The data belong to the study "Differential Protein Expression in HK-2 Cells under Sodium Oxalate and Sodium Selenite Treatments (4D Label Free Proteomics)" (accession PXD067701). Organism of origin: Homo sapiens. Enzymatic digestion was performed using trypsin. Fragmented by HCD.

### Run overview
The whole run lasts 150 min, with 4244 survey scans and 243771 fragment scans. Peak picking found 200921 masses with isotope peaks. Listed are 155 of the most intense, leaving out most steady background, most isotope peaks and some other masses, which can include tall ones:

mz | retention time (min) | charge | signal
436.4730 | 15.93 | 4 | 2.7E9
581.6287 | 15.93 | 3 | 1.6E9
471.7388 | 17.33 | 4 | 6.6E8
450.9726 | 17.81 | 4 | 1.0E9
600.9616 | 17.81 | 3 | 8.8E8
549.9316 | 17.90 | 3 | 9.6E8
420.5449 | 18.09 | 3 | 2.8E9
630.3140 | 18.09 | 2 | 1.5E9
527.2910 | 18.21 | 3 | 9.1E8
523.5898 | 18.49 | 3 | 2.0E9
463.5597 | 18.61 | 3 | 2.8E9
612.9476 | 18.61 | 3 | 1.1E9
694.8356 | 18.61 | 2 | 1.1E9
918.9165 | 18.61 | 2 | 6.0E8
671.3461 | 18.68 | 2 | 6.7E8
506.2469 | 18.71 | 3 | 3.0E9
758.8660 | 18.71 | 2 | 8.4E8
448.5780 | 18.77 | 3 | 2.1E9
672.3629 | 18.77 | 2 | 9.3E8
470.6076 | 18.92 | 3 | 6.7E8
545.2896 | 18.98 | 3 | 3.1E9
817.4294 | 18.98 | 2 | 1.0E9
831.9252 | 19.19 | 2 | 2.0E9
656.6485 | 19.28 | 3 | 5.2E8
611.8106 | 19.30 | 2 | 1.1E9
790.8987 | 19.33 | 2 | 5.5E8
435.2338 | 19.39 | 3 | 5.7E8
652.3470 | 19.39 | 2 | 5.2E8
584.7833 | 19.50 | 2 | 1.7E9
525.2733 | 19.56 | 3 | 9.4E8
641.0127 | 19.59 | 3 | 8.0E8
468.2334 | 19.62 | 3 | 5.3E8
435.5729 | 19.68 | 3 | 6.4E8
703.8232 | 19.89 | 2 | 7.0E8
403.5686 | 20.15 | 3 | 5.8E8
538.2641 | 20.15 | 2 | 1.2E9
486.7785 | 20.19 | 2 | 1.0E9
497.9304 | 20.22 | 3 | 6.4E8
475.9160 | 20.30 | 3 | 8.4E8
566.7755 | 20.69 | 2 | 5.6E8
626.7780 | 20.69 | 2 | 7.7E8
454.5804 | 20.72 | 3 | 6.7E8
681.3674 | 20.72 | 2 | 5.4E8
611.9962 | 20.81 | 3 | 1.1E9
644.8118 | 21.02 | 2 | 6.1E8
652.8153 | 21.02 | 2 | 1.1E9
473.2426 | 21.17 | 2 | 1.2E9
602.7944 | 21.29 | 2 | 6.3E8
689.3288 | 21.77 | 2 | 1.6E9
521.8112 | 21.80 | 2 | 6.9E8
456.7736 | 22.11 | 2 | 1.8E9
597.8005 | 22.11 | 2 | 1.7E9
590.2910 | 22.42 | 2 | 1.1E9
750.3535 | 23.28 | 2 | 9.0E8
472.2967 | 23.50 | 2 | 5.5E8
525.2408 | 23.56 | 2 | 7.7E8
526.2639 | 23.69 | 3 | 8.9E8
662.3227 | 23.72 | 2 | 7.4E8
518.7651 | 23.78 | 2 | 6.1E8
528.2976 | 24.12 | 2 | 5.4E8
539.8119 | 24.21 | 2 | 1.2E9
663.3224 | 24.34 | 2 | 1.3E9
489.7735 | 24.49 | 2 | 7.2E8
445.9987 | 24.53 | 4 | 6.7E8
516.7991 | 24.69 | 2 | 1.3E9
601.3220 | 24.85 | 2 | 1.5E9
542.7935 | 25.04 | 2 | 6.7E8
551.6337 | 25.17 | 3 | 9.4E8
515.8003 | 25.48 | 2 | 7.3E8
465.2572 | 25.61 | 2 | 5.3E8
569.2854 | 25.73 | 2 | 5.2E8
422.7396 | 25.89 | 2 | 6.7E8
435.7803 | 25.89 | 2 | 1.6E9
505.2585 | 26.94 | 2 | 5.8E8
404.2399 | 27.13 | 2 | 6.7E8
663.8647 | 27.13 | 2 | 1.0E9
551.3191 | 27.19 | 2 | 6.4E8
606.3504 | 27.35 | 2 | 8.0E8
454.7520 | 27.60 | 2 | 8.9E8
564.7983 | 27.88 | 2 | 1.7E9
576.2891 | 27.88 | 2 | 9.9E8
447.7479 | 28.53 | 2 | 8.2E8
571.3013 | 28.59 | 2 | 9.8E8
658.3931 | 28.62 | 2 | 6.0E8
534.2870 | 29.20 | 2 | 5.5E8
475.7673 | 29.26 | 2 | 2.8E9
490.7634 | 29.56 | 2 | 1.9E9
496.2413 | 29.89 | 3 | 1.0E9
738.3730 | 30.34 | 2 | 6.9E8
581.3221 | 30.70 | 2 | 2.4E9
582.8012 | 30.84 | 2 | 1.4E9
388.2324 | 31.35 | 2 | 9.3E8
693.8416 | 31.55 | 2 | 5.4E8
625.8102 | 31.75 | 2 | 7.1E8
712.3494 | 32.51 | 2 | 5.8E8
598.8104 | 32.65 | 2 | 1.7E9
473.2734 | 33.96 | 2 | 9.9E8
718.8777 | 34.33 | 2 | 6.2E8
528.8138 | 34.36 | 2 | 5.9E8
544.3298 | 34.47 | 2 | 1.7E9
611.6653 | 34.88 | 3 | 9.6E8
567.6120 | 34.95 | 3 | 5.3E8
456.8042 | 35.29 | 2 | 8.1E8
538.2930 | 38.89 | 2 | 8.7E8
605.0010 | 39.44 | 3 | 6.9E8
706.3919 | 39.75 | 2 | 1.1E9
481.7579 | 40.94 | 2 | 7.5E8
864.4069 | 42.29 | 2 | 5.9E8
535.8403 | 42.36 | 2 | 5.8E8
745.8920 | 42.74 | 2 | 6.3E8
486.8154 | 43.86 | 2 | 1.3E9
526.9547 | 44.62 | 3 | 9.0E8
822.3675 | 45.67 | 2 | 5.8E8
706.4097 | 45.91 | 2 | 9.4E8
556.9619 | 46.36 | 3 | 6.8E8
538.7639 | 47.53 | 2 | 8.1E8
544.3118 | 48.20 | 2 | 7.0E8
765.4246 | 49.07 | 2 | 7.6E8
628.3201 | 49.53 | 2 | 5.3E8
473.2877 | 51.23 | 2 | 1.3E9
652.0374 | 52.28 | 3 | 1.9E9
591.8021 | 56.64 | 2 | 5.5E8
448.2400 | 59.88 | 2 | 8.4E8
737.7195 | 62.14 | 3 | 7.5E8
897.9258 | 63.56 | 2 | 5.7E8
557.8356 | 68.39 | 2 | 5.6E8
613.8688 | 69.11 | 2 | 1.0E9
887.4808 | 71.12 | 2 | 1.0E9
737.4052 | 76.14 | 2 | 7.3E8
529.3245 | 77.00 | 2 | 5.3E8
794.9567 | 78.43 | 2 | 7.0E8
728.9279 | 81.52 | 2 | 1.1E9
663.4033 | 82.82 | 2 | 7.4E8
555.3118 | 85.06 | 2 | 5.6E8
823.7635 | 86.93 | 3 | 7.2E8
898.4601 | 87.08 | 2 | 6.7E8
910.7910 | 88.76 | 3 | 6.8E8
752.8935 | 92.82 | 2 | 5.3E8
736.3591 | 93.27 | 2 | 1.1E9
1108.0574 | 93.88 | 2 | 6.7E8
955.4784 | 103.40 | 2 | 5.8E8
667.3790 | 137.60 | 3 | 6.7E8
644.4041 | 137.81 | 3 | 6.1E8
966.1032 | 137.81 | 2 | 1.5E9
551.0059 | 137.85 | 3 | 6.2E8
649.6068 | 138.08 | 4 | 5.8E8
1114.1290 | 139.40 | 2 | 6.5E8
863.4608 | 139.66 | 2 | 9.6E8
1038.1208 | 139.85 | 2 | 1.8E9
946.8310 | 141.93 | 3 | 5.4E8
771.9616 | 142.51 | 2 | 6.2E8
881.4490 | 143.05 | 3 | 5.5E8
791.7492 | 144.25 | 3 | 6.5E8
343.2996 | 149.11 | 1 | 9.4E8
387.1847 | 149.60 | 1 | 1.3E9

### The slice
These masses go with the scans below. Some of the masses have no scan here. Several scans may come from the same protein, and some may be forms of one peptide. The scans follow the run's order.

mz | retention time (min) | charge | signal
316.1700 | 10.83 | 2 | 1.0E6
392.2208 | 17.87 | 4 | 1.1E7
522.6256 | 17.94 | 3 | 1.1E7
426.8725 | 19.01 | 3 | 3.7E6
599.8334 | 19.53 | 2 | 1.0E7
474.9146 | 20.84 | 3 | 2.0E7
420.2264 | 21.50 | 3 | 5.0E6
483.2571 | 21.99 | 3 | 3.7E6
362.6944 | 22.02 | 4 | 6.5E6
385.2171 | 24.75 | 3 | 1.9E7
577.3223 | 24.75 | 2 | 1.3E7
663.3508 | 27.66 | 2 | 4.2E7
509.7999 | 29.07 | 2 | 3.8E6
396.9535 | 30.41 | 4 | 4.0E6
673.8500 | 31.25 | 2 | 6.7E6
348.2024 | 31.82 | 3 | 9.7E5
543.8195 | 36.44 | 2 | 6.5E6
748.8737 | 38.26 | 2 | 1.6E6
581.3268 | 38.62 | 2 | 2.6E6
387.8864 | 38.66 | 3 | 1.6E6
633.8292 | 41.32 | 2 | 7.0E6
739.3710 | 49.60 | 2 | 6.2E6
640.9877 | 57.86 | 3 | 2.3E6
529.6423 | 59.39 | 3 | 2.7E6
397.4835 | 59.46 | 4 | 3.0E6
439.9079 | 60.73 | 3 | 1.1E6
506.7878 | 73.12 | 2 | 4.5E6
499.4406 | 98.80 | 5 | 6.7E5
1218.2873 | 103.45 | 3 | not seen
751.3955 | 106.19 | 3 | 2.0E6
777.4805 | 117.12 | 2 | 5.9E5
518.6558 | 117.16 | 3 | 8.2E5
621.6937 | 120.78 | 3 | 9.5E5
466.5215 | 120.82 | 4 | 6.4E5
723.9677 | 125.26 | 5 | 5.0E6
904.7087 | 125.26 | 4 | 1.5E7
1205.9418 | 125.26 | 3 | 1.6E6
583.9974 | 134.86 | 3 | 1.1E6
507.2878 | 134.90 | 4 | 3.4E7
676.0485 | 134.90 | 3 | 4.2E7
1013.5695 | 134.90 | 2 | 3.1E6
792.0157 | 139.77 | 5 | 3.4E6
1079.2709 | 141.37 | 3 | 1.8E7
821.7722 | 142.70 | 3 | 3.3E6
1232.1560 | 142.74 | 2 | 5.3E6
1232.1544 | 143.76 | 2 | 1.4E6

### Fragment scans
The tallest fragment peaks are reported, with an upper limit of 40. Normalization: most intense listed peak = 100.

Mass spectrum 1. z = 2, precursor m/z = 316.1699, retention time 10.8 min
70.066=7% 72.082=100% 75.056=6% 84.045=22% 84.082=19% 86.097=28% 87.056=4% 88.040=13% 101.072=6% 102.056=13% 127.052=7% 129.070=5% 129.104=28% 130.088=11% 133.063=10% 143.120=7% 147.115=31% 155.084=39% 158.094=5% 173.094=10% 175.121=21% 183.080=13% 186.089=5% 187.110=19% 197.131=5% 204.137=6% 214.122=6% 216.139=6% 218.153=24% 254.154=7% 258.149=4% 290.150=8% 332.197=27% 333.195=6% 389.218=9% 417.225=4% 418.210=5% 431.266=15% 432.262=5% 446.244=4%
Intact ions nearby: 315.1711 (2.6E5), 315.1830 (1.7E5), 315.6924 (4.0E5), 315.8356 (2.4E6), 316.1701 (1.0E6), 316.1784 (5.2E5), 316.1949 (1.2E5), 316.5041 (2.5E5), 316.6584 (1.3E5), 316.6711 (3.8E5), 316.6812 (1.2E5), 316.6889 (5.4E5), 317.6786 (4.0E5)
Assignments: no assignments
Best hit: none found

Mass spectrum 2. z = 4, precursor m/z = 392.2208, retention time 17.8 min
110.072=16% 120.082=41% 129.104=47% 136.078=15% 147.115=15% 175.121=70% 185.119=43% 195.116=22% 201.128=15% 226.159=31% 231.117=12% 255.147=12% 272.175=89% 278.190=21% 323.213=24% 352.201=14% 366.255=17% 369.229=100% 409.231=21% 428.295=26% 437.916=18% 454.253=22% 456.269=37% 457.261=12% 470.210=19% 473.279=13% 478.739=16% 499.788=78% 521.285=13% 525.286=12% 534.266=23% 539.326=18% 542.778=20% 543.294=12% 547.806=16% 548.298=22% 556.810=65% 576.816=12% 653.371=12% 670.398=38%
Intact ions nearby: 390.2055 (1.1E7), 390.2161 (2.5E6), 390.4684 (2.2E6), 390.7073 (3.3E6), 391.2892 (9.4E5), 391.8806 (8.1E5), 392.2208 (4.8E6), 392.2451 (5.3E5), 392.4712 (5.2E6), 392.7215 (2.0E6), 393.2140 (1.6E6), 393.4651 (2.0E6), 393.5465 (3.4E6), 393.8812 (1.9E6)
Assignments: [(175.121, "y1"), (272.175, "y2"), (369.229, "y3"), (185.119, "y3++"), (456.269, "y8++"), (499.788, "y9++"), (556.810, "y10++"), (226.159, "b2"), (323.213, "b3"), (454.253, "b4"), (542.778, "b10++"), (255.147, "y2-NH3"), (352.201, "y3-NH3"), (547.806, "y10-H2O++"), (548.298, "y10-NH3++"), (534.266, "b10-NH3++"), (195.116, "PP internal")]
Best hit: KPPMNSMR[+28.0313]GGLPPR (85%)
Source protein: RNA-binding protein EWS (EWSR1, Q01844)

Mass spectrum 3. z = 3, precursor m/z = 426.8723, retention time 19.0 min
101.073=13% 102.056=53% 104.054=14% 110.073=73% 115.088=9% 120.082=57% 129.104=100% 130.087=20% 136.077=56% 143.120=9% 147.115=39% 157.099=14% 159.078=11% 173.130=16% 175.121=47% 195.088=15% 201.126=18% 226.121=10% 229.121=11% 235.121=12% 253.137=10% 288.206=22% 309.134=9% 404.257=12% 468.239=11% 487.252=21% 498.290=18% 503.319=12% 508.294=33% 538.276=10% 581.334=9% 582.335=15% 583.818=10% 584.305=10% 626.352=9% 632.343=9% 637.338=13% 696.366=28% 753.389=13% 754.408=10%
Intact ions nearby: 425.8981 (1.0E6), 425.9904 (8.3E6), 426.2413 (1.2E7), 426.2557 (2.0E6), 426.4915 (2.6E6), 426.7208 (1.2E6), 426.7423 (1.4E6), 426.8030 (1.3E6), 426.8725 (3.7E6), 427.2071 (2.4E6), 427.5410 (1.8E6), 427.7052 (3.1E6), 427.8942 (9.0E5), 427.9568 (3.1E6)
Assignments: [(175.121, "y1"), (288.206, "y2"), (508.294, "y4"), (637.338, "y5"), (195.088, "b2"), (309.134, "b3"), (102.056, "immonium E"), (110.073, "immonium H"), (120.082, "immonium F"), (136.077, "immonium Y")]
Best hit: GHNFGEEGYIR (99%)
Source protein: Cathepsin S (CTSS, P25774)

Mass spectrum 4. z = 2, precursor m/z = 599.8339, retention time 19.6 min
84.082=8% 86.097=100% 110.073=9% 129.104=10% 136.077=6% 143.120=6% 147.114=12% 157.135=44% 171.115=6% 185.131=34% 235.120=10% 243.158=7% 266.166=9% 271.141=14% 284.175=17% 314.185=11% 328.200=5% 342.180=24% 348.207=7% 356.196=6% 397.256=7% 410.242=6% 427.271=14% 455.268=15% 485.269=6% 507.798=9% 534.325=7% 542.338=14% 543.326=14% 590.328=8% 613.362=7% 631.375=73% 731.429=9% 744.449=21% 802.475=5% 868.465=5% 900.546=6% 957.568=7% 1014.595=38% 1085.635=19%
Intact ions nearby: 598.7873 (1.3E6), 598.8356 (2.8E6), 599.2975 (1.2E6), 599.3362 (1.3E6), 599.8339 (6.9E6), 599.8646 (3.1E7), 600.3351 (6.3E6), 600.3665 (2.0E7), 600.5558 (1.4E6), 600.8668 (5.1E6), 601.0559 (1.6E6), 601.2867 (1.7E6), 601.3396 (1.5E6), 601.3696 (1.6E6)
Assignments: [(147.114, "y1"), (542.338, "y5"), (171.115, "b2"), (342.180, "b4"), (455.268, "b5"), (129.104, "y1-H2O"), (427.271, "y4-H2O"), (143.120, "a2"), (314.185, "a4"), (356.196, "AGNI internal"), (84.082, "immonium K-NH3"), (86.097, "immonium L/I")]
Best hit: VAGNISDPGLQK (70%)
Source protein: Vinculin (VCL, P18206), if the peptide is right

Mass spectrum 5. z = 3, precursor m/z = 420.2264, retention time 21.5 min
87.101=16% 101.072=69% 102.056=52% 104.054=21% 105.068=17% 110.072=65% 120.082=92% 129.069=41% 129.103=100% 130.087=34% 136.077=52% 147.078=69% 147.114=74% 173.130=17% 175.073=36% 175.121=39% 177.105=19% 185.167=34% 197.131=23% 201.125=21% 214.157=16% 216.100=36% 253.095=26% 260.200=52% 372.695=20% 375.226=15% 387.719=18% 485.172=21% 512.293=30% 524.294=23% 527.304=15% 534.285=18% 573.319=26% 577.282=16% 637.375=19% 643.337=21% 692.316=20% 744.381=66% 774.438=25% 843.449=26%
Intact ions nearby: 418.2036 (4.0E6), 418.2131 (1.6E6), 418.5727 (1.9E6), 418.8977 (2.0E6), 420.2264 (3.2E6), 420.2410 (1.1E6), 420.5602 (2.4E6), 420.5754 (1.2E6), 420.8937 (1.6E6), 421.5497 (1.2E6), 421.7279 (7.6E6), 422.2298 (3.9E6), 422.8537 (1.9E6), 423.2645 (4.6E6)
Assignments: [(147.114, "y1"), (260.200, "y2"), (375.226, "y3"), (512.293, "y4"), (643.337, "y5"), (744.381, "y6"), (372.695, "y6++"), (843.449, "y7"), (175.073, "b2"), (129.103, "y1-H2O"), (130.087, "y1-NH3"), (534.285, "y9-NH3++"), (147.078, "a2"), (101.072, "immonium Q"), (104.054, "immonium M"), (110.072, "immonium H")]
Best hit: SSQLVTMHDLK (99%)
Source protein: General transcription factor 3C polypeptide 5 (GTF3C5, Q9Y5Q8)

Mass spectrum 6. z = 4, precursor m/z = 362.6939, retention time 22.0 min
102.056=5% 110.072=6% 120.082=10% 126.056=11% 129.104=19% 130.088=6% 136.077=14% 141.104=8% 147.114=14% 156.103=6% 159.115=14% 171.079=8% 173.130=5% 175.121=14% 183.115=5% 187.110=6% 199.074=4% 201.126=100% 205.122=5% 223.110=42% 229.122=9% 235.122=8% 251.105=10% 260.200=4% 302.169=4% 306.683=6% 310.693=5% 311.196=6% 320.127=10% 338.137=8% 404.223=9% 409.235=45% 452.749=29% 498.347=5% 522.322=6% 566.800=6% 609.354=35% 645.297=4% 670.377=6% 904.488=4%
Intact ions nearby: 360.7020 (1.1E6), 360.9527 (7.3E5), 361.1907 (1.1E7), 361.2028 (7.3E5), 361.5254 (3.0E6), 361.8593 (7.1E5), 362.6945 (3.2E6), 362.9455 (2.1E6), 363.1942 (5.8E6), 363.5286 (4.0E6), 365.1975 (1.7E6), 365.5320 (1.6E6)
Assignments: [(147.114, "y1"), (260.200, "y2"), (670.377, "y5"), (404.223, "y6++"), (904.488, "y7"), (452.749, "y7++"), (302.169, "y7+++"), (566.800, "y9++"), (129.104, "y1-H2O"), (130.088, "y1-NH3"), (199.074, "b2-H2O"), (102.056, "a1"), (110.072, "immonium H")]
Best hit: ESVDLPHC[+57.0215]HLIK (99%)
Source protein: Serum paraoxonase/arylesterase 2 (PON2, Q15165)

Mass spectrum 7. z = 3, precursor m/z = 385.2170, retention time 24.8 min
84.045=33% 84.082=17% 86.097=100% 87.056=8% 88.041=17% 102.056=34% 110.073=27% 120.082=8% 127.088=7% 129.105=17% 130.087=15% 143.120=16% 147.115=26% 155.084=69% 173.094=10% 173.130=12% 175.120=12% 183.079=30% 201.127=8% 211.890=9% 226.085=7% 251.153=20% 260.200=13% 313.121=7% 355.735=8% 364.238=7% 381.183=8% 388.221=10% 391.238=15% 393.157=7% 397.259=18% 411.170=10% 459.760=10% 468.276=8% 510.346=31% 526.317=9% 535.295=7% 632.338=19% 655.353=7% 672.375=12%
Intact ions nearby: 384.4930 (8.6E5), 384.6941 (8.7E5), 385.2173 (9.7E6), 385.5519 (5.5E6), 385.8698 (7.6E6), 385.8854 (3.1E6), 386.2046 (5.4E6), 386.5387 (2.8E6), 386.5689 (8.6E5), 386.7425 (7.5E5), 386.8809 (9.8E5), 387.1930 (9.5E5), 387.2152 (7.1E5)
Assignments: [(147.115, "y1"), (260.200, "y2"), (397.259, "y3"), (510.346, "y4"), (355.735, "y6++"), (129.105, "y1-H2O"), (130.087, "y1-NH3"), (468.276, "y8-H2O++"), (183.079, "b2-H2O"), (102.056, "a1"), (173.094, "a2"), (173.130, "SL-CO internal"), (201.127, "SL internal"), (251.153, "LH internal"), (364.238, "LLH internal"), (84.045, "immonium E-H2O"), (84.082, "immonium K-NH3"), (86.097, "immonium L/I"), (87.056, "immonium N"), (110.073, "immonium H")]
Best hit: EAENSLLHLK (99%)
Source protein: Serum paraoxonase/arylesterase 2 (PON2, Q15165)

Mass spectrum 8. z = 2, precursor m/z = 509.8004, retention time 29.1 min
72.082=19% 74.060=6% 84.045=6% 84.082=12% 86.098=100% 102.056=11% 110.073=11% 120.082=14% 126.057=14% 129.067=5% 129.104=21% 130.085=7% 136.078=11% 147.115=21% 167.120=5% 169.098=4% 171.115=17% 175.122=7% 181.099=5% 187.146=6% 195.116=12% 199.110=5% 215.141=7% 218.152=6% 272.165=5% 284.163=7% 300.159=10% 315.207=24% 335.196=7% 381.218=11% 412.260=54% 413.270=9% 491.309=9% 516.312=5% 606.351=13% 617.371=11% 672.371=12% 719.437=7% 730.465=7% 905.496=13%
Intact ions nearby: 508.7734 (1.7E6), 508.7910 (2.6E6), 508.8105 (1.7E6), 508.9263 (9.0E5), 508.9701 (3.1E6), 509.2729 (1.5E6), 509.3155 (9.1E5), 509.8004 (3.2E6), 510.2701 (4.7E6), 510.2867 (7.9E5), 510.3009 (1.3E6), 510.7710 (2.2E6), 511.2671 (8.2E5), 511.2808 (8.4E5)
Assignments: [(147.115, "y1"), (335.196, "y3"), (606.351, "y6"), (719.437, "y7"), (905.496, "y9"), (171.115, "b2"), (300.159, "b3"), (129.104, "y1-H2O"), (130.085, "y1-NH3"), (272.165, "a3"), (74.060, "immonium T"), (84.045, "immonium E-H2O"), (84.082, "immonium K-NH3"), (86.098, "immonium L/I"), (102.056, "immonium E")]
Best hit: LGEISALTSK (99%)
Source protein: Vinculin (VCL, P18206)

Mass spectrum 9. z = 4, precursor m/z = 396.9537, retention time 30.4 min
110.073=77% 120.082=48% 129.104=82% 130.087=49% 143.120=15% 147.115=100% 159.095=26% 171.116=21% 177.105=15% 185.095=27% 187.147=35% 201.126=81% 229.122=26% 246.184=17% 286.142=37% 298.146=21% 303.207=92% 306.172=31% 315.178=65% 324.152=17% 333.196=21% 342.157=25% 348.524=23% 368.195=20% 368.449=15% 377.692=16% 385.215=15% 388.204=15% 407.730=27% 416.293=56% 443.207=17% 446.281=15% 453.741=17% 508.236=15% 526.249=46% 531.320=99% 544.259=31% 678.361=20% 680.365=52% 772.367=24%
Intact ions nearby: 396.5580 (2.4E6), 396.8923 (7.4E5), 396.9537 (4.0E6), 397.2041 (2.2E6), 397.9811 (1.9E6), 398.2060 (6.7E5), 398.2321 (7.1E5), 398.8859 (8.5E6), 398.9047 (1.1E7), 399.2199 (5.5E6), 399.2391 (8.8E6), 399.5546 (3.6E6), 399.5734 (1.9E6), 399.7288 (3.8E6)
Assignments: [(147.115, "y1"), (333.196, "y2"), (446.281, "y3"), (385.215, "y5++"), (453.741, "y6++"), (368.195, "y11++++"), (129.104, "y1-H2O"), (130.087, "y1-NH3"), (185.095, "a2"), (286.142, "a3"), (110.073, "immonium H"), (159.095, "immonium W"), (368.449, "y11++++ isotope")]
Best hit: DPTLDHHWHLWK (90%)
Source protein: Cathepsin S (CTSS, P25774)
Likely interfering peptide: GFHTTIDIGVK (3+), giving y2 246.184, y3 303.207, b3 342.157, y4 416.293, b4 443.207, y5 531.320, b5 544.259, b7 772.367

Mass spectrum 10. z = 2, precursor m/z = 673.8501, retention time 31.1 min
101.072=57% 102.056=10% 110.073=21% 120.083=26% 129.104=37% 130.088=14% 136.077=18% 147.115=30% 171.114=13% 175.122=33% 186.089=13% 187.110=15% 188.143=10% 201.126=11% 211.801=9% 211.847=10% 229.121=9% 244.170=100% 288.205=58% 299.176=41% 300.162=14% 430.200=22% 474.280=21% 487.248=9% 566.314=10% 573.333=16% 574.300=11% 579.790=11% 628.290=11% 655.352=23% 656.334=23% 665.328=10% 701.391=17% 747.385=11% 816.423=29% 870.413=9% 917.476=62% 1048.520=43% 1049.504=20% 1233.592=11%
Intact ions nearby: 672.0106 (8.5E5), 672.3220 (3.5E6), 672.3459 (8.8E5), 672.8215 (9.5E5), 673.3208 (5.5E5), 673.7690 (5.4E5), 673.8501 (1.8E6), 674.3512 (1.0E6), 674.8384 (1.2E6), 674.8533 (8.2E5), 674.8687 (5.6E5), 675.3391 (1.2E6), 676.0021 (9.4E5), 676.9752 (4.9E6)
Assignments: [(175.122, "y1"), (288.205, "y2"), (573.333, "y5"), (701.391, "y6"), (816.423, "y7"), (917.476, "y8"), (1048.520, "y9"), (1233.592, "y11"), (171.114, "b2"), (299.176, "b3"), (579.790, "y10-H2O++"), (628.290, "b6-H2O"), (665.328, "prec-NH3++"), (101.072, "immonium Q")]
Best hit: LGQMTDQVADLR (99%)
Source protein: Vinculin (VCL, P18206)

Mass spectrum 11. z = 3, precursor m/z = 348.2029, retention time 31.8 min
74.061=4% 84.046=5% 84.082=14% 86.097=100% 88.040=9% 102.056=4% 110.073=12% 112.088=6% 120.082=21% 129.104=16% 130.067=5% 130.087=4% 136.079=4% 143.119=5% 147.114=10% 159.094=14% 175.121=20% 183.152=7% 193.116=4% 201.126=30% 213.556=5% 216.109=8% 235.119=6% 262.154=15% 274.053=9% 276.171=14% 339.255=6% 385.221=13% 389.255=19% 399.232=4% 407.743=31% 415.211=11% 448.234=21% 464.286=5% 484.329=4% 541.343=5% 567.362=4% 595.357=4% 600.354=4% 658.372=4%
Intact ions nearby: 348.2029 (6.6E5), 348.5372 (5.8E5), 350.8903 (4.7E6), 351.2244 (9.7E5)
Assignments: [(175.121, "y1"), (262.154, "y2"), (448.234, "y3"), (658.372, "y5"), (407.743, "y6++"), (464.286, "y7++"), (385.221, "b3"), (193.116, "b3++"), (595.357, "b5"), (216.109, "y3-NH3++"), (399.232, "y6-NH3++"), (88.040, "a1"), (201.126, "a2"), (86.097, "immonium L/I"), (112.088, "immonium R-NH3"), (159.094, "immonium W")]
Best hit: DIRPIWSR (99%)
Source protein: General transcription factor 3C polypeptide 5 (GTF3C5, Q9Y5Q8)

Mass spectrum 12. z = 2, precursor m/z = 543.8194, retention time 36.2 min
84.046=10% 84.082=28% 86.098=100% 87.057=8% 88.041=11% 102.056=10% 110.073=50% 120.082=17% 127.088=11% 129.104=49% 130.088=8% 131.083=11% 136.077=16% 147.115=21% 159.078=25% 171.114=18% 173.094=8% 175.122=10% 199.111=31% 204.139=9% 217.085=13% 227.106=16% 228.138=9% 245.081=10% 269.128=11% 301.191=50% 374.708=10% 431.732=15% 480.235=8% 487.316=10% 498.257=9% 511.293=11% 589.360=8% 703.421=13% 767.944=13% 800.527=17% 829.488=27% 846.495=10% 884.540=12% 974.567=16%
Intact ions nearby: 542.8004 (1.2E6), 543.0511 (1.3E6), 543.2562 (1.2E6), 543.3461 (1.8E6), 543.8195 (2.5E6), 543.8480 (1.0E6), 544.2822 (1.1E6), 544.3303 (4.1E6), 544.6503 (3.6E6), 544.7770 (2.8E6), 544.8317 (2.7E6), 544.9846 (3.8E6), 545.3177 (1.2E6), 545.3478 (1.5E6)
Assignments: [(147.115, "y1"), (829.488, "y8"), (159.078, "b2"), (129.104, "y1-H2O"), (130.088, "y1-NH3"), (131.083, "a2"), (84.046, "immonium E-H2O"), (84.082, "immonium K-NH3"), (86.098, "immonium L/I"), (102.056, "immonium E")]
Best hit: SAVGALEAQLK (45%)
Source protein: Cathepsin S (CTSS, P25774), if the peptide is right

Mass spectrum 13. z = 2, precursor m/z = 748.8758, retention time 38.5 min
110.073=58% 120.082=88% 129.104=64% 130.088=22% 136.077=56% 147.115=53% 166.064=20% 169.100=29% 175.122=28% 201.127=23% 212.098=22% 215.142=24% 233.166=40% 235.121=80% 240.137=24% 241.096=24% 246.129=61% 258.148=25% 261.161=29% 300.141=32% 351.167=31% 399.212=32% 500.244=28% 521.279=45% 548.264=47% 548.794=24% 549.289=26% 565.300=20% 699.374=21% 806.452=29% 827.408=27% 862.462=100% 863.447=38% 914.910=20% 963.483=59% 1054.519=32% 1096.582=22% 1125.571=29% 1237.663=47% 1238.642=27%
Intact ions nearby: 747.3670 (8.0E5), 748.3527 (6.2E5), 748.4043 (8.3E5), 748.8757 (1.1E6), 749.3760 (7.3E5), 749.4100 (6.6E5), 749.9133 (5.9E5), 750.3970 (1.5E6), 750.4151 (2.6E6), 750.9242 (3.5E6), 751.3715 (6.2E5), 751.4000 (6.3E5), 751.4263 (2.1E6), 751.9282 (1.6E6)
Assignments: [(147.115, "y1"), (521.279, "y4"), (862.462, "y7"), (1096.582, "y9"), (548.794, "y9++"), (129.104, "y1-H2O"), (130.088, "y1-NH3"), (258.148, "a3"), (110.073, "immonium H"), (136.077, "immonium Y")]
Best hit: DGLDPHPMLPNYK (75%)
Source protein: DNA topoisomerase 2-beta (TOP2B, Q02880), if the peptide is right

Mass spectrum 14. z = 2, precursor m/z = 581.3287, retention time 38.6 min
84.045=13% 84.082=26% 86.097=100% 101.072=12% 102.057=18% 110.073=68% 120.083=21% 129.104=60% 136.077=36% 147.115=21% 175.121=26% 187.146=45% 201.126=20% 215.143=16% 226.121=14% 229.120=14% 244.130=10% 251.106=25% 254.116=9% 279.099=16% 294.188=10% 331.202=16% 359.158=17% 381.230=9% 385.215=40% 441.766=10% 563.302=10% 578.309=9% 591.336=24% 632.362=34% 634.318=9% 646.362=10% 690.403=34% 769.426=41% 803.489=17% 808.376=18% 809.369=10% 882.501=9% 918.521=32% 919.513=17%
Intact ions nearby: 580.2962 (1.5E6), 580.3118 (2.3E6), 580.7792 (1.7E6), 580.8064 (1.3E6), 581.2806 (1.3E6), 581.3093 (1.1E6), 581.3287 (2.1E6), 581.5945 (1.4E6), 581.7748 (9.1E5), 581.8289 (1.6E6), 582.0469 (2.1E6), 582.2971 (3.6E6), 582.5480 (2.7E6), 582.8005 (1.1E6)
Assignments: [(175.121, "y1"), (591.336, "y5"), (690.403, "y6"), (803.489, "y7"), (918.521, "y8"), (244.130, "b2"), (359.158, "b3"), (226.121, "b2-H2O"), (84.082, "immonium K-NH3"), (86.097, "immonium L/I")]
Best hit: DKDIVALMTR (99%)
Source protein: DNA topoisomerase 2-beta (TOP2B, Q02880)

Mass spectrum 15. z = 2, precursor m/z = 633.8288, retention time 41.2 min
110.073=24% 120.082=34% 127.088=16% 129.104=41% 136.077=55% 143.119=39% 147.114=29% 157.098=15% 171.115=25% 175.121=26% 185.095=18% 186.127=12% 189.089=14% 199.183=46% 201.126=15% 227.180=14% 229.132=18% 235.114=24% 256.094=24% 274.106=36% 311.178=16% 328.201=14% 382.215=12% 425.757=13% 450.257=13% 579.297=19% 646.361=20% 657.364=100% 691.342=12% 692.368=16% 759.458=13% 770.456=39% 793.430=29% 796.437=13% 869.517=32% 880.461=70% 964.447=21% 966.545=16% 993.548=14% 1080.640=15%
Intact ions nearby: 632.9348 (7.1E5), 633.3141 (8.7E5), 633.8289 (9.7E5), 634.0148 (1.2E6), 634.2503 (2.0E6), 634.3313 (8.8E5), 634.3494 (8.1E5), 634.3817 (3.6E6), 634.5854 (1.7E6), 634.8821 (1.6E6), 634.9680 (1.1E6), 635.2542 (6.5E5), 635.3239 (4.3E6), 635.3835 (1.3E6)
Assignments: [(175.121, "y1"), (579.297, "y4"), (793.430, "y6"), (880.461, "y7"), (993.548, "y8"), (274.106, "b3"), (256.094, "b3-H2O"), (120.082, "immonium F")]
Best hit: DGTLSTIEFQR (50%); DGTLSTLEFQR (50%)
Source protein: Charged multivesicular body protein 4b (CHMP4B, Q9H444) (or a close relative)

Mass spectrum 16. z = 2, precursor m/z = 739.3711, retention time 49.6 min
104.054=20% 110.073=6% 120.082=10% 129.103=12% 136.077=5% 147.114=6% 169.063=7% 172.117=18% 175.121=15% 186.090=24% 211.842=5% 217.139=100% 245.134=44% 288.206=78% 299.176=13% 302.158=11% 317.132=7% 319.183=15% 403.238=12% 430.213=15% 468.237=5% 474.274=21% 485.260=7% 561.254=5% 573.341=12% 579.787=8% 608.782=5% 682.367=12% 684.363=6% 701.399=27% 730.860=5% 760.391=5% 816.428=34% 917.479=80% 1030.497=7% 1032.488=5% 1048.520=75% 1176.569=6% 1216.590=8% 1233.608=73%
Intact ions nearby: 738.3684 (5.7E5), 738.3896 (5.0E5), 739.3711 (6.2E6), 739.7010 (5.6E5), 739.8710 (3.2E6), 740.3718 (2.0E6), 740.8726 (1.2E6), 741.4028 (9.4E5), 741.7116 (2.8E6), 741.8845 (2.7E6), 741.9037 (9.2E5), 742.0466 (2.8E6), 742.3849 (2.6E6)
Compared with scan 10, this peptide measures about 131.04 Da heavier. The peaks in common include scan 10's y1, y2, y5, y6, y7, y8, y9 and y11. Shifted by that mass: that scan's b2 to 302.158 (b3 here), b3 to 430.213 (b4 here).
Assignments: [(175.121, "y1"), (288.206, "y2"), (403.238, "y3"), (474.274, "y4"), (573.341, "y5"), (701.399, "y6"), (816.428, "y7"), (917.479, "y8"), (1048.520, "y9"), (1176.569, "y10"), (1233.608, "y11"), (245.134, "b2"), (302.158, "b3"), (430.213, "b4"), (561.254, "b5"), (1030.497, "y9-H2O"), (579.787, "y10-H2O++"), (1216.590, "y11-NH3"), (217.139, "a2"), (730.860, "prec-NH3++"), (186.090, "GQ internal"), (299.176, "LGQ internal"), (317.132, "GQM internal"), (104.054, "immonium M")]
Best hit: MLGQMTDQVADLR (99%)
Source protein: Vinculin (VCL, P18206)

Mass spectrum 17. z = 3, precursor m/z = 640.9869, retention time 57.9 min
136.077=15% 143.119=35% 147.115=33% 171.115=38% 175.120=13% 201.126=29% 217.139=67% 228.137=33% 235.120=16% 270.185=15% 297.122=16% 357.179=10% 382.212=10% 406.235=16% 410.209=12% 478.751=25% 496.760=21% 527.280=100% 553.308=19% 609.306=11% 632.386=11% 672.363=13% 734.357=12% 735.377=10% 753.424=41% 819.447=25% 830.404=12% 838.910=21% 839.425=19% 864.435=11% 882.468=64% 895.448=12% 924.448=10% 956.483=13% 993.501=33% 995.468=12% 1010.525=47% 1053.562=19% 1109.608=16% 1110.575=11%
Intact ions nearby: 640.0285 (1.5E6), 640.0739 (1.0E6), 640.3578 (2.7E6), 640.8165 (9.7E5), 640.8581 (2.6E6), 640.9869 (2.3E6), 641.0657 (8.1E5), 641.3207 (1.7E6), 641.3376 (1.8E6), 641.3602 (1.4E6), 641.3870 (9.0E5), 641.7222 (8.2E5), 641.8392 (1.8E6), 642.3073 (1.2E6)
Assignments: [(147.115, "y1"), (838.910, "y14++"), (895.448, "y15++"), (830.404, "y14-NH3++"), (217.139, "a2")]
Best hit: MIEENSHC[+57.0215]TFVIEALK (60%)
Source protein: DNA-directed RNA polymerase I subunit RPA49 (POLR1E, Q9GZS1), if the peptide is right

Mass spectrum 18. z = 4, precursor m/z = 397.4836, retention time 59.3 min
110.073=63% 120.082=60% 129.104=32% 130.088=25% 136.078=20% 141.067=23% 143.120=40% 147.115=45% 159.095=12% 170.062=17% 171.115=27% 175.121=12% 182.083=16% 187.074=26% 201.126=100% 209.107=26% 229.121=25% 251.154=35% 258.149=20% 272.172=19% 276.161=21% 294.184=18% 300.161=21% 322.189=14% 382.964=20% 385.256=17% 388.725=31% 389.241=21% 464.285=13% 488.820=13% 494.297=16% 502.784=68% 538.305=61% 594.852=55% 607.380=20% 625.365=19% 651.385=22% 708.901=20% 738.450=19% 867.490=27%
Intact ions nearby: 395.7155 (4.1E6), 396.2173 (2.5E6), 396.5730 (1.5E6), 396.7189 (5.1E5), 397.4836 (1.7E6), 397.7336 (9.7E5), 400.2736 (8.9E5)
Assignments: [(147.115, "y1"), (276.161, "y2"), (389.241, "y3"), (625.365, "y5"), (738.450, "y6"), (867.490, "y7"), (502.784, "y8++"), (538.305, "y9++"), (594.852, "y10++"), (651.385, "y11++"), (708.901, "y12++"), (171.115, "b2"), (129.104, "y1-H2O"), (130.088, "y1-NH3"), (494.297, "b5-H2O"), (143.120, "a2"), (258.149, "a3"), (187.074, "AD internal"), (201.126, "DI-CO internal"), (209.107, "AH internal"), (229.121, "DI internal"), (251.154, "IH internal"), (322.189, "LAH internal"), (110.073, "immonium H")]
Best hit: VADILAHEIHVLEK (99%)
Source protein: Serum paraoxonase/arylesterase 2 (PON2, Q15165)

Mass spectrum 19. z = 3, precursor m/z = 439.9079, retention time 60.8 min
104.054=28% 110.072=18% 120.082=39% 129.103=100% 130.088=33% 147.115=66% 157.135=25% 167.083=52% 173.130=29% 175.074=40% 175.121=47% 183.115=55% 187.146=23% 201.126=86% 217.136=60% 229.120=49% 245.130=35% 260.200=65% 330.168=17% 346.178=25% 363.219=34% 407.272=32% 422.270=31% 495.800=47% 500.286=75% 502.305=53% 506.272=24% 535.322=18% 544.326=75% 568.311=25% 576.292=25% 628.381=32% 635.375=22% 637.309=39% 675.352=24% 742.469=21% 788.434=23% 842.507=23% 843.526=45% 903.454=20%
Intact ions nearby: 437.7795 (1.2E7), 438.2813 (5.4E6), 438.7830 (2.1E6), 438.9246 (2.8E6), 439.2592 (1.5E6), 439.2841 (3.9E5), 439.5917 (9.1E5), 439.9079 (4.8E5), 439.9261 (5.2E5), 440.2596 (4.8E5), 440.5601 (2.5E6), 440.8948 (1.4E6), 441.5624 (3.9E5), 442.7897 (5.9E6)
Assignments: [(147.115, "y1"), (260.200, "y2"), (506.272, "y4"), (637.309, "y5"), (568.311, "b6"), (129.103, "y1-H2O"), (130.088, "y1-NH3"), (104.054, "immonium M")]
Best hit: DKPGGILMMDLK (90%)
Source protein: Serum paraoxonase/arylesterase 2 (PON2, Q15165)

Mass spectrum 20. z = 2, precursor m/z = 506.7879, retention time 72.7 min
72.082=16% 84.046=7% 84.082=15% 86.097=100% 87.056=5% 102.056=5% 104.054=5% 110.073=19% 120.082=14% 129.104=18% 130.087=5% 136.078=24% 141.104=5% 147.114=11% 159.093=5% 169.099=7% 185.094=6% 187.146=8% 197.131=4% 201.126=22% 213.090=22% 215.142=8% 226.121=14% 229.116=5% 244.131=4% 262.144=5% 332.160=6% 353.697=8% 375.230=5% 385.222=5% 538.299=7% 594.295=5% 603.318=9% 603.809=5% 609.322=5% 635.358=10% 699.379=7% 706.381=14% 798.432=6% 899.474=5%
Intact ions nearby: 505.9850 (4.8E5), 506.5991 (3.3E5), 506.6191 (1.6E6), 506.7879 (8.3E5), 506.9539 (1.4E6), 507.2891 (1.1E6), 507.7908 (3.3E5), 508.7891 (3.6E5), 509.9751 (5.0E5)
Assignments: [(147.114, "y1"), (538.299, "y4"), (635.358, "y5"), (798.432, "y6"), (899.474, "y7"), (215.142, "b2"), (129.104, "y1-H2O"), (130.087, "y1-NH3"), (197.131, "b2-H2O"), (187.146, "a2"), (84.082, "immonium K-NH3"), (86.097, "immonium L/I"), (104.054, "immonium M"), (120.082, "immonium F"), (136.078, "immonium Y")]
Best hit: ITYPMLFK (99%)
Source protein: Ubiquitin recognition factor in ER-associated degradation protein 1 (UFD1, Q92890)

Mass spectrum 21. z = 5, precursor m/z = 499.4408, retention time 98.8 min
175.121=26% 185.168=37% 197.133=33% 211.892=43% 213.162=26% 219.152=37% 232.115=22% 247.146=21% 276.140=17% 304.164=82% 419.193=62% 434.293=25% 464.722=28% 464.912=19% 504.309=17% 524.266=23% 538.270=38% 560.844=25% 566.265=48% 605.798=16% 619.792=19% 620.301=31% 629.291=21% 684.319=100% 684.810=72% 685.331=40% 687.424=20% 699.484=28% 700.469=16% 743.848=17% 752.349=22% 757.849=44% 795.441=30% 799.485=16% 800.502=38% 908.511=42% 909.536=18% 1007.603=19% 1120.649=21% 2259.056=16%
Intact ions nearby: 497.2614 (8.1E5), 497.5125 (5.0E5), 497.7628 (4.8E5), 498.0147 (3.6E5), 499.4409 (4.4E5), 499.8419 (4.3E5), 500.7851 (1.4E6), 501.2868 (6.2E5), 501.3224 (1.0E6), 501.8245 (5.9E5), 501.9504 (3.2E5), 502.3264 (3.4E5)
Assignments: [(175.121, "y1"), (304.164, "y2"), (419.193, "y3"), (566.265, "y4"), (752.349, "y5"), (464.722, "b9++"), (538.270, "b10++"), (619.792, "b11++"), (684.319, "b12++"), (757.849, "b13++")]
Best hit: STHHLASHGFYEFLNWFDER (90%)
Source protein: Dolichyl-diphosphooligosaccharide--protein glycosyltransferase subunit STT3B (STT3B, Q8TCJ2)

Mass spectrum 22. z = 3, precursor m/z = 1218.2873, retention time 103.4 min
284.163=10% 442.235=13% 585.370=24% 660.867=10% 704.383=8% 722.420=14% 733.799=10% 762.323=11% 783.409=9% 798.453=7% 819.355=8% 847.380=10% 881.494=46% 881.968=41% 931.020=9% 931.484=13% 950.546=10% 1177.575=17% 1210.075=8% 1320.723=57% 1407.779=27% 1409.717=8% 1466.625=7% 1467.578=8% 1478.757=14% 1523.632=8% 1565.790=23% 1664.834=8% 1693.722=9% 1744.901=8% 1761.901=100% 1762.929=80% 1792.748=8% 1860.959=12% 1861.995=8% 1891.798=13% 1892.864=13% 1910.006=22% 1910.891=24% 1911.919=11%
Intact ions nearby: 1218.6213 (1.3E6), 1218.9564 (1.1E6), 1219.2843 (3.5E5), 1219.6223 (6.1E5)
Assignments: no assignments
Best hit: not identified

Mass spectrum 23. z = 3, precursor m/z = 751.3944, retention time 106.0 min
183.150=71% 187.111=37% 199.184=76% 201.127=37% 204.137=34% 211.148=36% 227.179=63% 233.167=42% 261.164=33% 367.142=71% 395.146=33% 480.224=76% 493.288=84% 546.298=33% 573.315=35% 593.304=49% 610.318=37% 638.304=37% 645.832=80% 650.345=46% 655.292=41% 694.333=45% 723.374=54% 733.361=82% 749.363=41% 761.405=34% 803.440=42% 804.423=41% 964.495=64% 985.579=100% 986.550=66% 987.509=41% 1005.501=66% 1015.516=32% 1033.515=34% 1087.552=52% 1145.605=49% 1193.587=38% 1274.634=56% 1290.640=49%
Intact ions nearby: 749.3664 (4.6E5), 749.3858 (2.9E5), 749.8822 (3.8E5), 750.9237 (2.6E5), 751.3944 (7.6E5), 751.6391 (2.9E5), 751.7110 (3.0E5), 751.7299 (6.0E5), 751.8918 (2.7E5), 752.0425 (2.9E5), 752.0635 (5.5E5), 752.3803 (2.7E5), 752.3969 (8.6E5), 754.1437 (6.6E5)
Assignments: [(638.304, "y5"), (1033.515, "y10"), (1005.501, "b9"), (610.318, "b11++"), (645.832, "b12++"), (1015.516, "y10-H2O"), (987.509, "b9-H2O")]
Best hit: HELLPSVNDITAVGPAHFYAT (30%)
Source protein: Serum paraoxonase/arylesterase 2 (PON2, Q15165), if the peptide is right

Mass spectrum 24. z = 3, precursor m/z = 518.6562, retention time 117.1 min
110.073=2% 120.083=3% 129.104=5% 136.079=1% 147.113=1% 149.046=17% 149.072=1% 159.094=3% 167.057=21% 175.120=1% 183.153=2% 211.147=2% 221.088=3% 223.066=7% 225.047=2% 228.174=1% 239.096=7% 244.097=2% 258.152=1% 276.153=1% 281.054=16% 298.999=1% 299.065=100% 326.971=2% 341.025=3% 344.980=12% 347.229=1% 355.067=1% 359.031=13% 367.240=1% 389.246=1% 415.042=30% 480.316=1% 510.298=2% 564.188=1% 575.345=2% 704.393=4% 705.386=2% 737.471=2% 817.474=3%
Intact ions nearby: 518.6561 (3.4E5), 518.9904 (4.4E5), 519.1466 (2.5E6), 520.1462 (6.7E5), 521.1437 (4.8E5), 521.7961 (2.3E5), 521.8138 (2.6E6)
Assignments: [(147.113, "y1"), (276.153, "y2"), (389.246, "y3"), (575.345, "y5"), (704.393, "y6"), (817.474, "y7"), (228.174, "b2"), (737.471, "b6"), (129.104, "y1-H2O"), (258.152, "y2-H2O"), (211.147, "b2-NH3"), (159.094, "immonium W")]
Best hit: VKPLIWIESVIEK (90%)
Source protein: AP-1 complex subunit mu-1 (AP1M1, Q9BXS5) (or a close relative)

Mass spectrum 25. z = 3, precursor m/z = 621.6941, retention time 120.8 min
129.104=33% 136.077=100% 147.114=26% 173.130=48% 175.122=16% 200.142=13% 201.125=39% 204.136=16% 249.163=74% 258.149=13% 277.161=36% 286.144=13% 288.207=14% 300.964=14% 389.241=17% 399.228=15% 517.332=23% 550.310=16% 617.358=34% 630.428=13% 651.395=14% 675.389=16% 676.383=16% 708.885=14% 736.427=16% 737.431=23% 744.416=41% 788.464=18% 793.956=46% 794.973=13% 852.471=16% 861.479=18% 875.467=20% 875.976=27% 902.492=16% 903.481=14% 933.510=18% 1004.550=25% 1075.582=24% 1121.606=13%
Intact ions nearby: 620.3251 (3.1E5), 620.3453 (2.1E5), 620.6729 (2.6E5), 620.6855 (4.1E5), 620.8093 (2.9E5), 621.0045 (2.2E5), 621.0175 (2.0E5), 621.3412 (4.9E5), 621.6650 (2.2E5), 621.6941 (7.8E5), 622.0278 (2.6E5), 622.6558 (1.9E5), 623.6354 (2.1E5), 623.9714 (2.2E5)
Compared with scan 18, this peptide measures about 276.16 Da heavier. Shared peaks include that scan's y1, y3, y11++ and y12++.
Assignments: [(147.114, "y1"), (389.241, "y3"), (1004.550, "y8"), (1075.582, "y9"), (651.395, "y11++"), (708.885, "y12++"), (744.416, "y13++"), (793.956, "y14++"), (875.467, "y15++"), (788.464, "b7"), (129.104, "y1-H2O"), (258.149, "y2-H2O"), (249.163, "a2"), (399.228, "VADI internal"), (136.077, "immonium Y"), (875.976, "y15++ isotope")]
Best hit: IYVADILAHEIHVLEK (99%)
Source protein: Serum paraoxonase/arylesterase 2 (PON2, Q15165)

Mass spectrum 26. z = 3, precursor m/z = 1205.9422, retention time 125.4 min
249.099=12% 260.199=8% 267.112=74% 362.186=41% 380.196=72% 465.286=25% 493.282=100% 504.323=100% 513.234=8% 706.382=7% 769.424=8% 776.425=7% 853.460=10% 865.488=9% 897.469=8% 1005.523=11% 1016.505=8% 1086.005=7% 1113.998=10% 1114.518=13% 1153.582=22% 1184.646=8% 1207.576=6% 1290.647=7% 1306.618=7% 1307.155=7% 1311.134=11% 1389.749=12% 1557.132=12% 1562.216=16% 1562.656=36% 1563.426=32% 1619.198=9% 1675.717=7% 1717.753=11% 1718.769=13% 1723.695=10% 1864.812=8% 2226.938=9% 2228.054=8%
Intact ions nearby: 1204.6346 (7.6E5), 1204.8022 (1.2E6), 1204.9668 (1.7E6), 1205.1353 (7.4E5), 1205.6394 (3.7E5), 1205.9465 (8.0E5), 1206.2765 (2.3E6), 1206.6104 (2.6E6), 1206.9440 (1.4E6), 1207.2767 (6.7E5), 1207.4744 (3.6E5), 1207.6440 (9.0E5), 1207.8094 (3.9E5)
Assignments: [(260.199, "y2"), (504.323, "y4"), (706.382, "y6"), (853.460, "y7"), (1016.505, "y8"), (1153.582, "y9"), (1717.753, "y14"), (1113.998, "y19++"), (1562.216, "y28++"), (267.112, "b2"), (380.196, "b3"), (493.282, "b4"), (776.425, "b7"), (1005.523, "b9"), (1290.647, "b12"), (1389.749, "b13"), (249.099, "b2-H2O"), (362.186, "b3-H2O"), (465.286, "a4"), (513.234, "PSVND internal"), (1718.769, "y14 isotope")]
Best hit: HELLPSVNDITAVGPAHFYATNDHYFSDPFLK (90%)
Source protein: Serum paraoxonase/arylesterase 2 (PON2, Q15165)

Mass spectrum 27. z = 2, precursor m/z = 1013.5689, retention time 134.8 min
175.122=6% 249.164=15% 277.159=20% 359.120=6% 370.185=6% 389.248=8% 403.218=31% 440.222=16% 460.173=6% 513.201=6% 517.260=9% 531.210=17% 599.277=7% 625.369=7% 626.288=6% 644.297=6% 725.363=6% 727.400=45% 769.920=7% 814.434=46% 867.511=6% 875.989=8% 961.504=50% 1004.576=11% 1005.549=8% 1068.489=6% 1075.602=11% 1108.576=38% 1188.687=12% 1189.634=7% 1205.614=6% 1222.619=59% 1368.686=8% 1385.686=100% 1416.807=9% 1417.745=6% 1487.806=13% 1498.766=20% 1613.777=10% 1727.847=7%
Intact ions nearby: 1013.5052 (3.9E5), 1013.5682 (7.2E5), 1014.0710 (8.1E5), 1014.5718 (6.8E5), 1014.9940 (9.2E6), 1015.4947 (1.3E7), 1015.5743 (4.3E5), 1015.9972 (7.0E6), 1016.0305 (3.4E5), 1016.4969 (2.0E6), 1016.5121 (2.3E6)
Assignments: [(389.248, "y3"), (625.369, "y5"), (867.511, "y7"), (1004.576, "y8"), (1075.602, "y9"), (1188.687, "y10"), (1416.807, "y12"), (1487.806, "y13"), (277.159, "b2"), (440.222, "b3"), (725.363, "b6"), (769.920, "b13++"), (875.989, "b15++"), (249.164, "a2")]
Best hit: YIYVADILAHEIHVLEK (99%)
Source protein: Serum paraoxonase/arylesterase 2 (PON2, Q15165)

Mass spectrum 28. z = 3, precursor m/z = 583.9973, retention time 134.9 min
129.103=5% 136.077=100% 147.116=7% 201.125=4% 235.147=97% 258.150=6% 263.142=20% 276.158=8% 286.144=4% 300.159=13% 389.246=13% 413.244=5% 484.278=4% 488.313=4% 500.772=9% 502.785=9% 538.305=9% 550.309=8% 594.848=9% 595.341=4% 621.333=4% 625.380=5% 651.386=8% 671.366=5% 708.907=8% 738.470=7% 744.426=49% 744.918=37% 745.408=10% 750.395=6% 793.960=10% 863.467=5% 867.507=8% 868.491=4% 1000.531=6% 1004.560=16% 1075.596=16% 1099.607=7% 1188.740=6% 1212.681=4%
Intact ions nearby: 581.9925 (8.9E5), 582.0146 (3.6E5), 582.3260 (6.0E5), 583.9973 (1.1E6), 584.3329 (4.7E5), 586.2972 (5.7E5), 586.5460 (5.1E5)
Against scan 25, this peptide measures about 113.09 Da lighter. Shared peaks include scan 25's y1, y3, y8, y9, y11++, y13++ and y14++.
Assignments: [(147.116, "y1"), (276.158, "y2"), (389.246, "y3"), (488.313, "y4"), (625.380, "y5"), (738.470, "y6"), (867.507, "y7"), (1004.560, "y8"), (502.785, "y8++"), (1075.596, "y9"), (538.305, "y9++"), (594.848, "y10++"), (651.386, "y11++"), (708.907, "y12++"), (744.426, "y13++"), (793.960, "y14++"), (263.142, "b2"), (129.103, "y1-H2O"), (258.150, "y2-H2O"), (235.147, "a2"), (286.144, "VAD internal"), (300.159, "ADI internal"), (413.244, "ADIL internal"), (136.077, "immonium Y")]
Best hit: YVADILAHEIHVLEK (99%)
Source protein: Serum paraoxonase/arylesterase 2 (PON2, Q15165)

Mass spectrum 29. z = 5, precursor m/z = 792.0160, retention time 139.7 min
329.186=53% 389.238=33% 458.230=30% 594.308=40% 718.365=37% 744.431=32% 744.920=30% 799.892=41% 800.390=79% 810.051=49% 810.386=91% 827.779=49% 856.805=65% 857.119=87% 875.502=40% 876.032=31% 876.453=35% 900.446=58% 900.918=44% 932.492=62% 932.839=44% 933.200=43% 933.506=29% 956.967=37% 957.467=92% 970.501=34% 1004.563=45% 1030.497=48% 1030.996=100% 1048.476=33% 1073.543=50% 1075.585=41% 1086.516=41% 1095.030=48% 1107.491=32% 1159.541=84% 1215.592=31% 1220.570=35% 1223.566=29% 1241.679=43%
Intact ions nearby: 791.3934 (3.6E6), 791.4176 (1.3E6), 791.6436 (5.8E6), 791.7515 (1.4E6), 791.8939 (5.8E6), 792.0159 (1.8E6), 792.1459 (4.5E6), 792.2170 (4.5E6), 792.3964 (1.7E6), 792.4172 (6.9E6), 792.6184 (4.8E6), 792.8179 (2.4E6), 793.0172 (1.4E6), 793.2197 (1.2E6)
Assignments: [(389.238, "y3"), (1004.563, "y8"), (1075.585, "y9"), (827.779, "y21+++"), (932.492, "y24+++"), (1048.476, "b11"), (1030.497, "b29+++"), (1073.543, "b30+++"), (956.967, "b19-H2O++"), (1095.030, "b21-H2O++")]
Best hit: VVAEGFDSAN[+0.9840]GINISPDDKYIYVADILAHEIHVLEK (40%)
Source protein: Serum paraoxonase/arylesterase 2 (PON2, Q15165), if the peptide is right

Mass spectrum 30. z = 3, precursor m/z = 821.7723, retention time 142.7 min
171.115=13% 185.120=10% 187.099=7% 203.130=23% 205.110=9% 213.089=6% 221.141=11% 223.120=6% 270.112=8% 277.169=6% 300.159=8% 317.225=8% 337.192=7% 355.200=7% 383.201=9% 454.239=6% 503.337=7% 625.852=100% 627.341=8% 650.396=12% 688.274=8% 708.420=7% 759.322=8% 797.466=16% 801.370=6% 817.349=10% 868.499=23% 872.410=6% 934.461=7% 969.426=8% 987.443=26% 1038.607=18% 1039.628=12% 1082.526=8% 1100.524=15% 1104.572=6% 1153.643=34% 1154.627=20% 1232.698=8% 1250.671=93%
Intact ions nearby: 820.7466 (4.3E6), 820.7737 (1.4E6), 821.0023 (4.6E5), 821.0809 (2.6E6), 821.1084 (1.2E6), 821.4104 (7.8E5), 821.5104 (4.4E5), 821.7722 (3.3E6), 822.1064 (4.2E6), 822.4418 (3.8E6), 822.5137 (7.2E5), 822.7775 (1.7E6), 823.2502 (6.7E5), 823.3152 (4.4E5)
Assignments: [(317.225, "y3"), (650.396, "y6"), (797.466, "y7"), (868.499, "y8"), (1038.607, "y10"), (1153.643, "y11"), (625.852, "y12++"), (171.115, "b2"), (300.159, "b3"), (759.322, "b8"), (872.410, "b9"), (987.443, "b10"), (1100.524, "b11"), (969.426, "b10-H2O"), (1082.526, "b11-H2O"), (213.089, "PN[+0.9840] internal"), (270.112, "PN[+0.9840]G internal"), (454.239, "PN[+0.9840]GLA internal")]
Best hit: GIEAGSEDIDILPN[+0.9840]GLAFFSVGLK (99%)
Source protein: Serum paraoxonase/arylesterase 2 (PON2, Q15165)

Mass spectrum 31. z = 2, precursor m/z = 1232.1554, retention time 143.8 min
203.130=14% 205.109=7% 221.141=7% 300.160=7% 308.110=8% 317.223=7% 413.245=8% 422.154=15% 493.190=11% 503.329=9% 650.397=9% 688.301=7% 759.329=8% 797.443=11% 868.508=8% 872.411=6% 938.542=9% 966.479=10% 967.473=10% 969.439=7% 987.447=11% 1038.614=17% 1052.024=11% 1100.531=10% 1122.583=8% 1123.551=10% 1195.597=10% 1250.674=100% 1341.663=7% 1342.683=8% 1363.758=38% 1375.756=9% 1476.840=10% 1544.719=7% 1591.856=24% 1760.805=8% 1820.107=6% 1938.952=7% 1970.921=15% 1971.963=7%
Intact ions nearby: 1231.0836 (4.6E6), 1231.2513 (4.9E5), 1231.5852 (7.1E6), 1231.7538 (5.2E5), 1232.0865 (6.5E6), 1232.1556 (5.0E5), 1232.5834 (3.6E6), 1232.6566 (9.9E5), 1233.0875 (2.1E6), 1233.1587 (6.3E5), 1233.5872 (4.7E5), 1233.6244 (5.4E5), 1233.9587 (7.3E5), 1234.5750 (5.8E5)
Same neutral mass as scan 30, in a different charge state. Recurring here: scan 30's b8, b9, b10, b11, y3, y6, y8 and y10.
Assignments: [(317.223, "y3"), (503.329, "y5"), (650.397, "y6"), (868.508, "y8"), (1038.614, "y10"), (1250.674, "y12"), (1363.758, "y13"), (1476.840, "y14"), (300.160, "b3"), (759.329, "b8"), (872.411, "b9"), (987.447, "b10"), (1100.531, "b11"), (969.439, "b10-H2O"), (1195.597, "b12-H2O")]
Best hit: GIEAGSEDIDILPN[+0.9840]GLAFFSVGLK (98%)
Source protein: Serum paraoxonase/arylesterase 2 (PON2, Q15165)

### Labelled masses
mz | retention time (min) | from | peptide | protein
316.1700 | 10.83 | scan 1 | unlabelled | -
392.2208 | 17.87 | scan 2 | KPPMNSMR[+28.0313]GGLPPR | EWSR1
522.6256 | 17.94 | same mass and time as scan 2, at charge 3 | KPPMNSMR[+28.0313]GGLPPR | EWSR1
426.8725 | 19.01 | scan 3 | GHNFGEEGYIR | CTSS
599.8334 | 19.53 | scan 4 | VAGNISDPGLQK (uncertain) | VCL, if the peptide is right
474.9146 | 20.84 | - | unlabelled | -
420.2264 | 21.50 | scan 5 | SSQLVTMHDLK | GTF3C5
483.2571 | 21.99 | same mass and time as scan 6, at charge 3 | ESVDLPHC[+57.0215]HLIK | PON2
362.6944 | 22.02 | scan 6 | ESVDLPHC[+57.0215]HLIK | PON2
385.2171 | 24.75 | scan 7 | EAENSLLHLK | PON2
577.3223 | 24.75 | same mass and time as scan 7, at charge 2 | EAENSLLHLK | PON2
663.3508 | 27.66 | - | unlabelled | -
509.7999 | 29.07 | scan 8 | LGEISALTSK | VCL
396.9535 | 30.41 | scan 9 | DPTLDHHWHLWK | CTSS
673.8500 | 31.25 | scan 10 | LGQMTDQVADLR | VCL
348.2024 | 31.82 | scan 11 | DIRPIWSR | GTF3C5
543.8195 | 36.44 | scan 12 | SAVGALEAQLK (only a guess) | CTSS, if the peptide is right
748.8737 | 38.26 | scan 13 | DGLDPHPMLPNYK (uncertain) | TOP2B, if the peptide is right
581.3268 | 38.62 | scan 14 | DKDIVALMTR | TOP2B
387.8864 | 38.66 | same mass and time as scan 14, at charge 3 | DKDIVALMTR | TOP2B
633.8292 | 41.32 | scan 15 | DGTLSTIEFQR (I or L uncertain) | CHMP4B (or a close relative)
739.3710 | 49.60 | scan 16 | MLGQMTDQVADLR | VCL
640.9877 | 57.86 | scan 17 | MIEENSHC[+57.0215]TFVIEALK (uncertain) | POLR1E, if the peptide is right
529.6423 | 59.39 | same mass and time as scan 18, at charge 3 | VADILAHEIHVLEK | PON2
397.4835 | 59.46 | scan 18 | VADILAHEIHVLEK | PON2
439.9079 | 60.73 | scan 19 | DKPGGILMMDLK | PON2
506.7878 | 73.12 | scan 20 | ITYPMLFK | UFD1
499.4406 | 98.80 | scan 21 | STHHLASHGFYEFLNWFDER | STT3B
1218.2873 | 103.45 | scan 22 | unlabelled | -
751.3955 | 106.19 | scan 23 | HELLPSVNDITAVGPAHFYAT (only a guess) | PON2, if the peptide is right
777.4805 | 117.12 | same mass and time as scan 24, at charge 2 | VKPLIWIESVIEK | AP1M1 (or a close relative)
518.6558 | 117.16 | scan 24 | VKPLIWIESVIEK | AP1M1 (or a close relative)
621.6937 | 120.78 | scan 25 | IYVADILAHEIHVLEK | PON2
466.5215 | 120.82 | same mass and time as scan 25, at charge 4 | IYVADILAHEIHVLEK | PON2
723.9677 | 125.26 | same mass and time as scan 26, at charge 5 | HELLPSVNDITAVGPAHFYATNDHYFSDPFLK | PON2
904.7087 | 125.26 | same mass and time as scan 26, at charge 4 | HELLPSVNDITAVGPAHFYATNDHYFSDPFLK | PON2
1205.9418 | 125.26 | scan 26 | HELLPSVNDITAVGPAHFYATNDHYFSDPFLK | PON2
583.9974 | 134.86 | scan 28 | YVADILAHEIHVLEK | PON2
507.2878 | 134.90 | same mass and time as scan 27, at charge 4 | YIYVADILAHEIHVLEK | PON2
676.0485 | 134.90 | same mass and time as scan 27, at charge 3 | YIYVADILAHEIHVLEK | PON2
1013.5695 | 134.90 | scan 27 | YIYVADILAHEIHVLEK | PON2
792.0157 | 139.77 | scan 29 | VVAEGFDSAN[+0.9840]GINISPDDKYIYVADILAHEIHVLEK (only a guess) | PON2, if the peptide is right
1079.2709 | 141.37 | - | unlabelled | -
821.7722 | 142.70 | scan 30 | GIEAGSEDIDILPN[+0.9840]GLAFFSVGLK | PON2
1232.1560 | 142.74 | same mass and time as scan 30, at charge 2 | GIEAGSEDIDILPN[+0.9840]GLAFFSVGLK | PON2
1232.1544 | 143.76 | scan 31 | GIEAGSEDIDILPN[+0.9840]GLAFFSVGLK | PON2

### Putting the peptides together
- Scans 3 and 9: 2 peptides of Cathepsin S (CTSS, P25774). These scans cover residues 21-32 and 301-311 of its 331 residues. Scan 12 may belong here too.
- Scans 5 and 11: 2 peptides of General transcription factor 3C polypeptide 5 (GTF3C5, Q9Y5Q8). These scans cover residues 259-266 and 357-367 of its 519 residues.
- Scans 6, 7, 18, 19, 25, 26, 27, 28, 30 and 31: 9 peptides of Serum paraoxonase/arylesterase 2 (PON2, Q15165). These scans cover residues 35-70, 80-91, 147-156, 160-191 and 233-249 of its 354 residues. Scans 23 and 29 may belong here too.
- Scans 8, 10 and 16: 3 peptides of Vinculin (VCL, P18206). These scans cover residues 327-339 and 435-444 of its 1134 residues. Scan 4 may belong here too.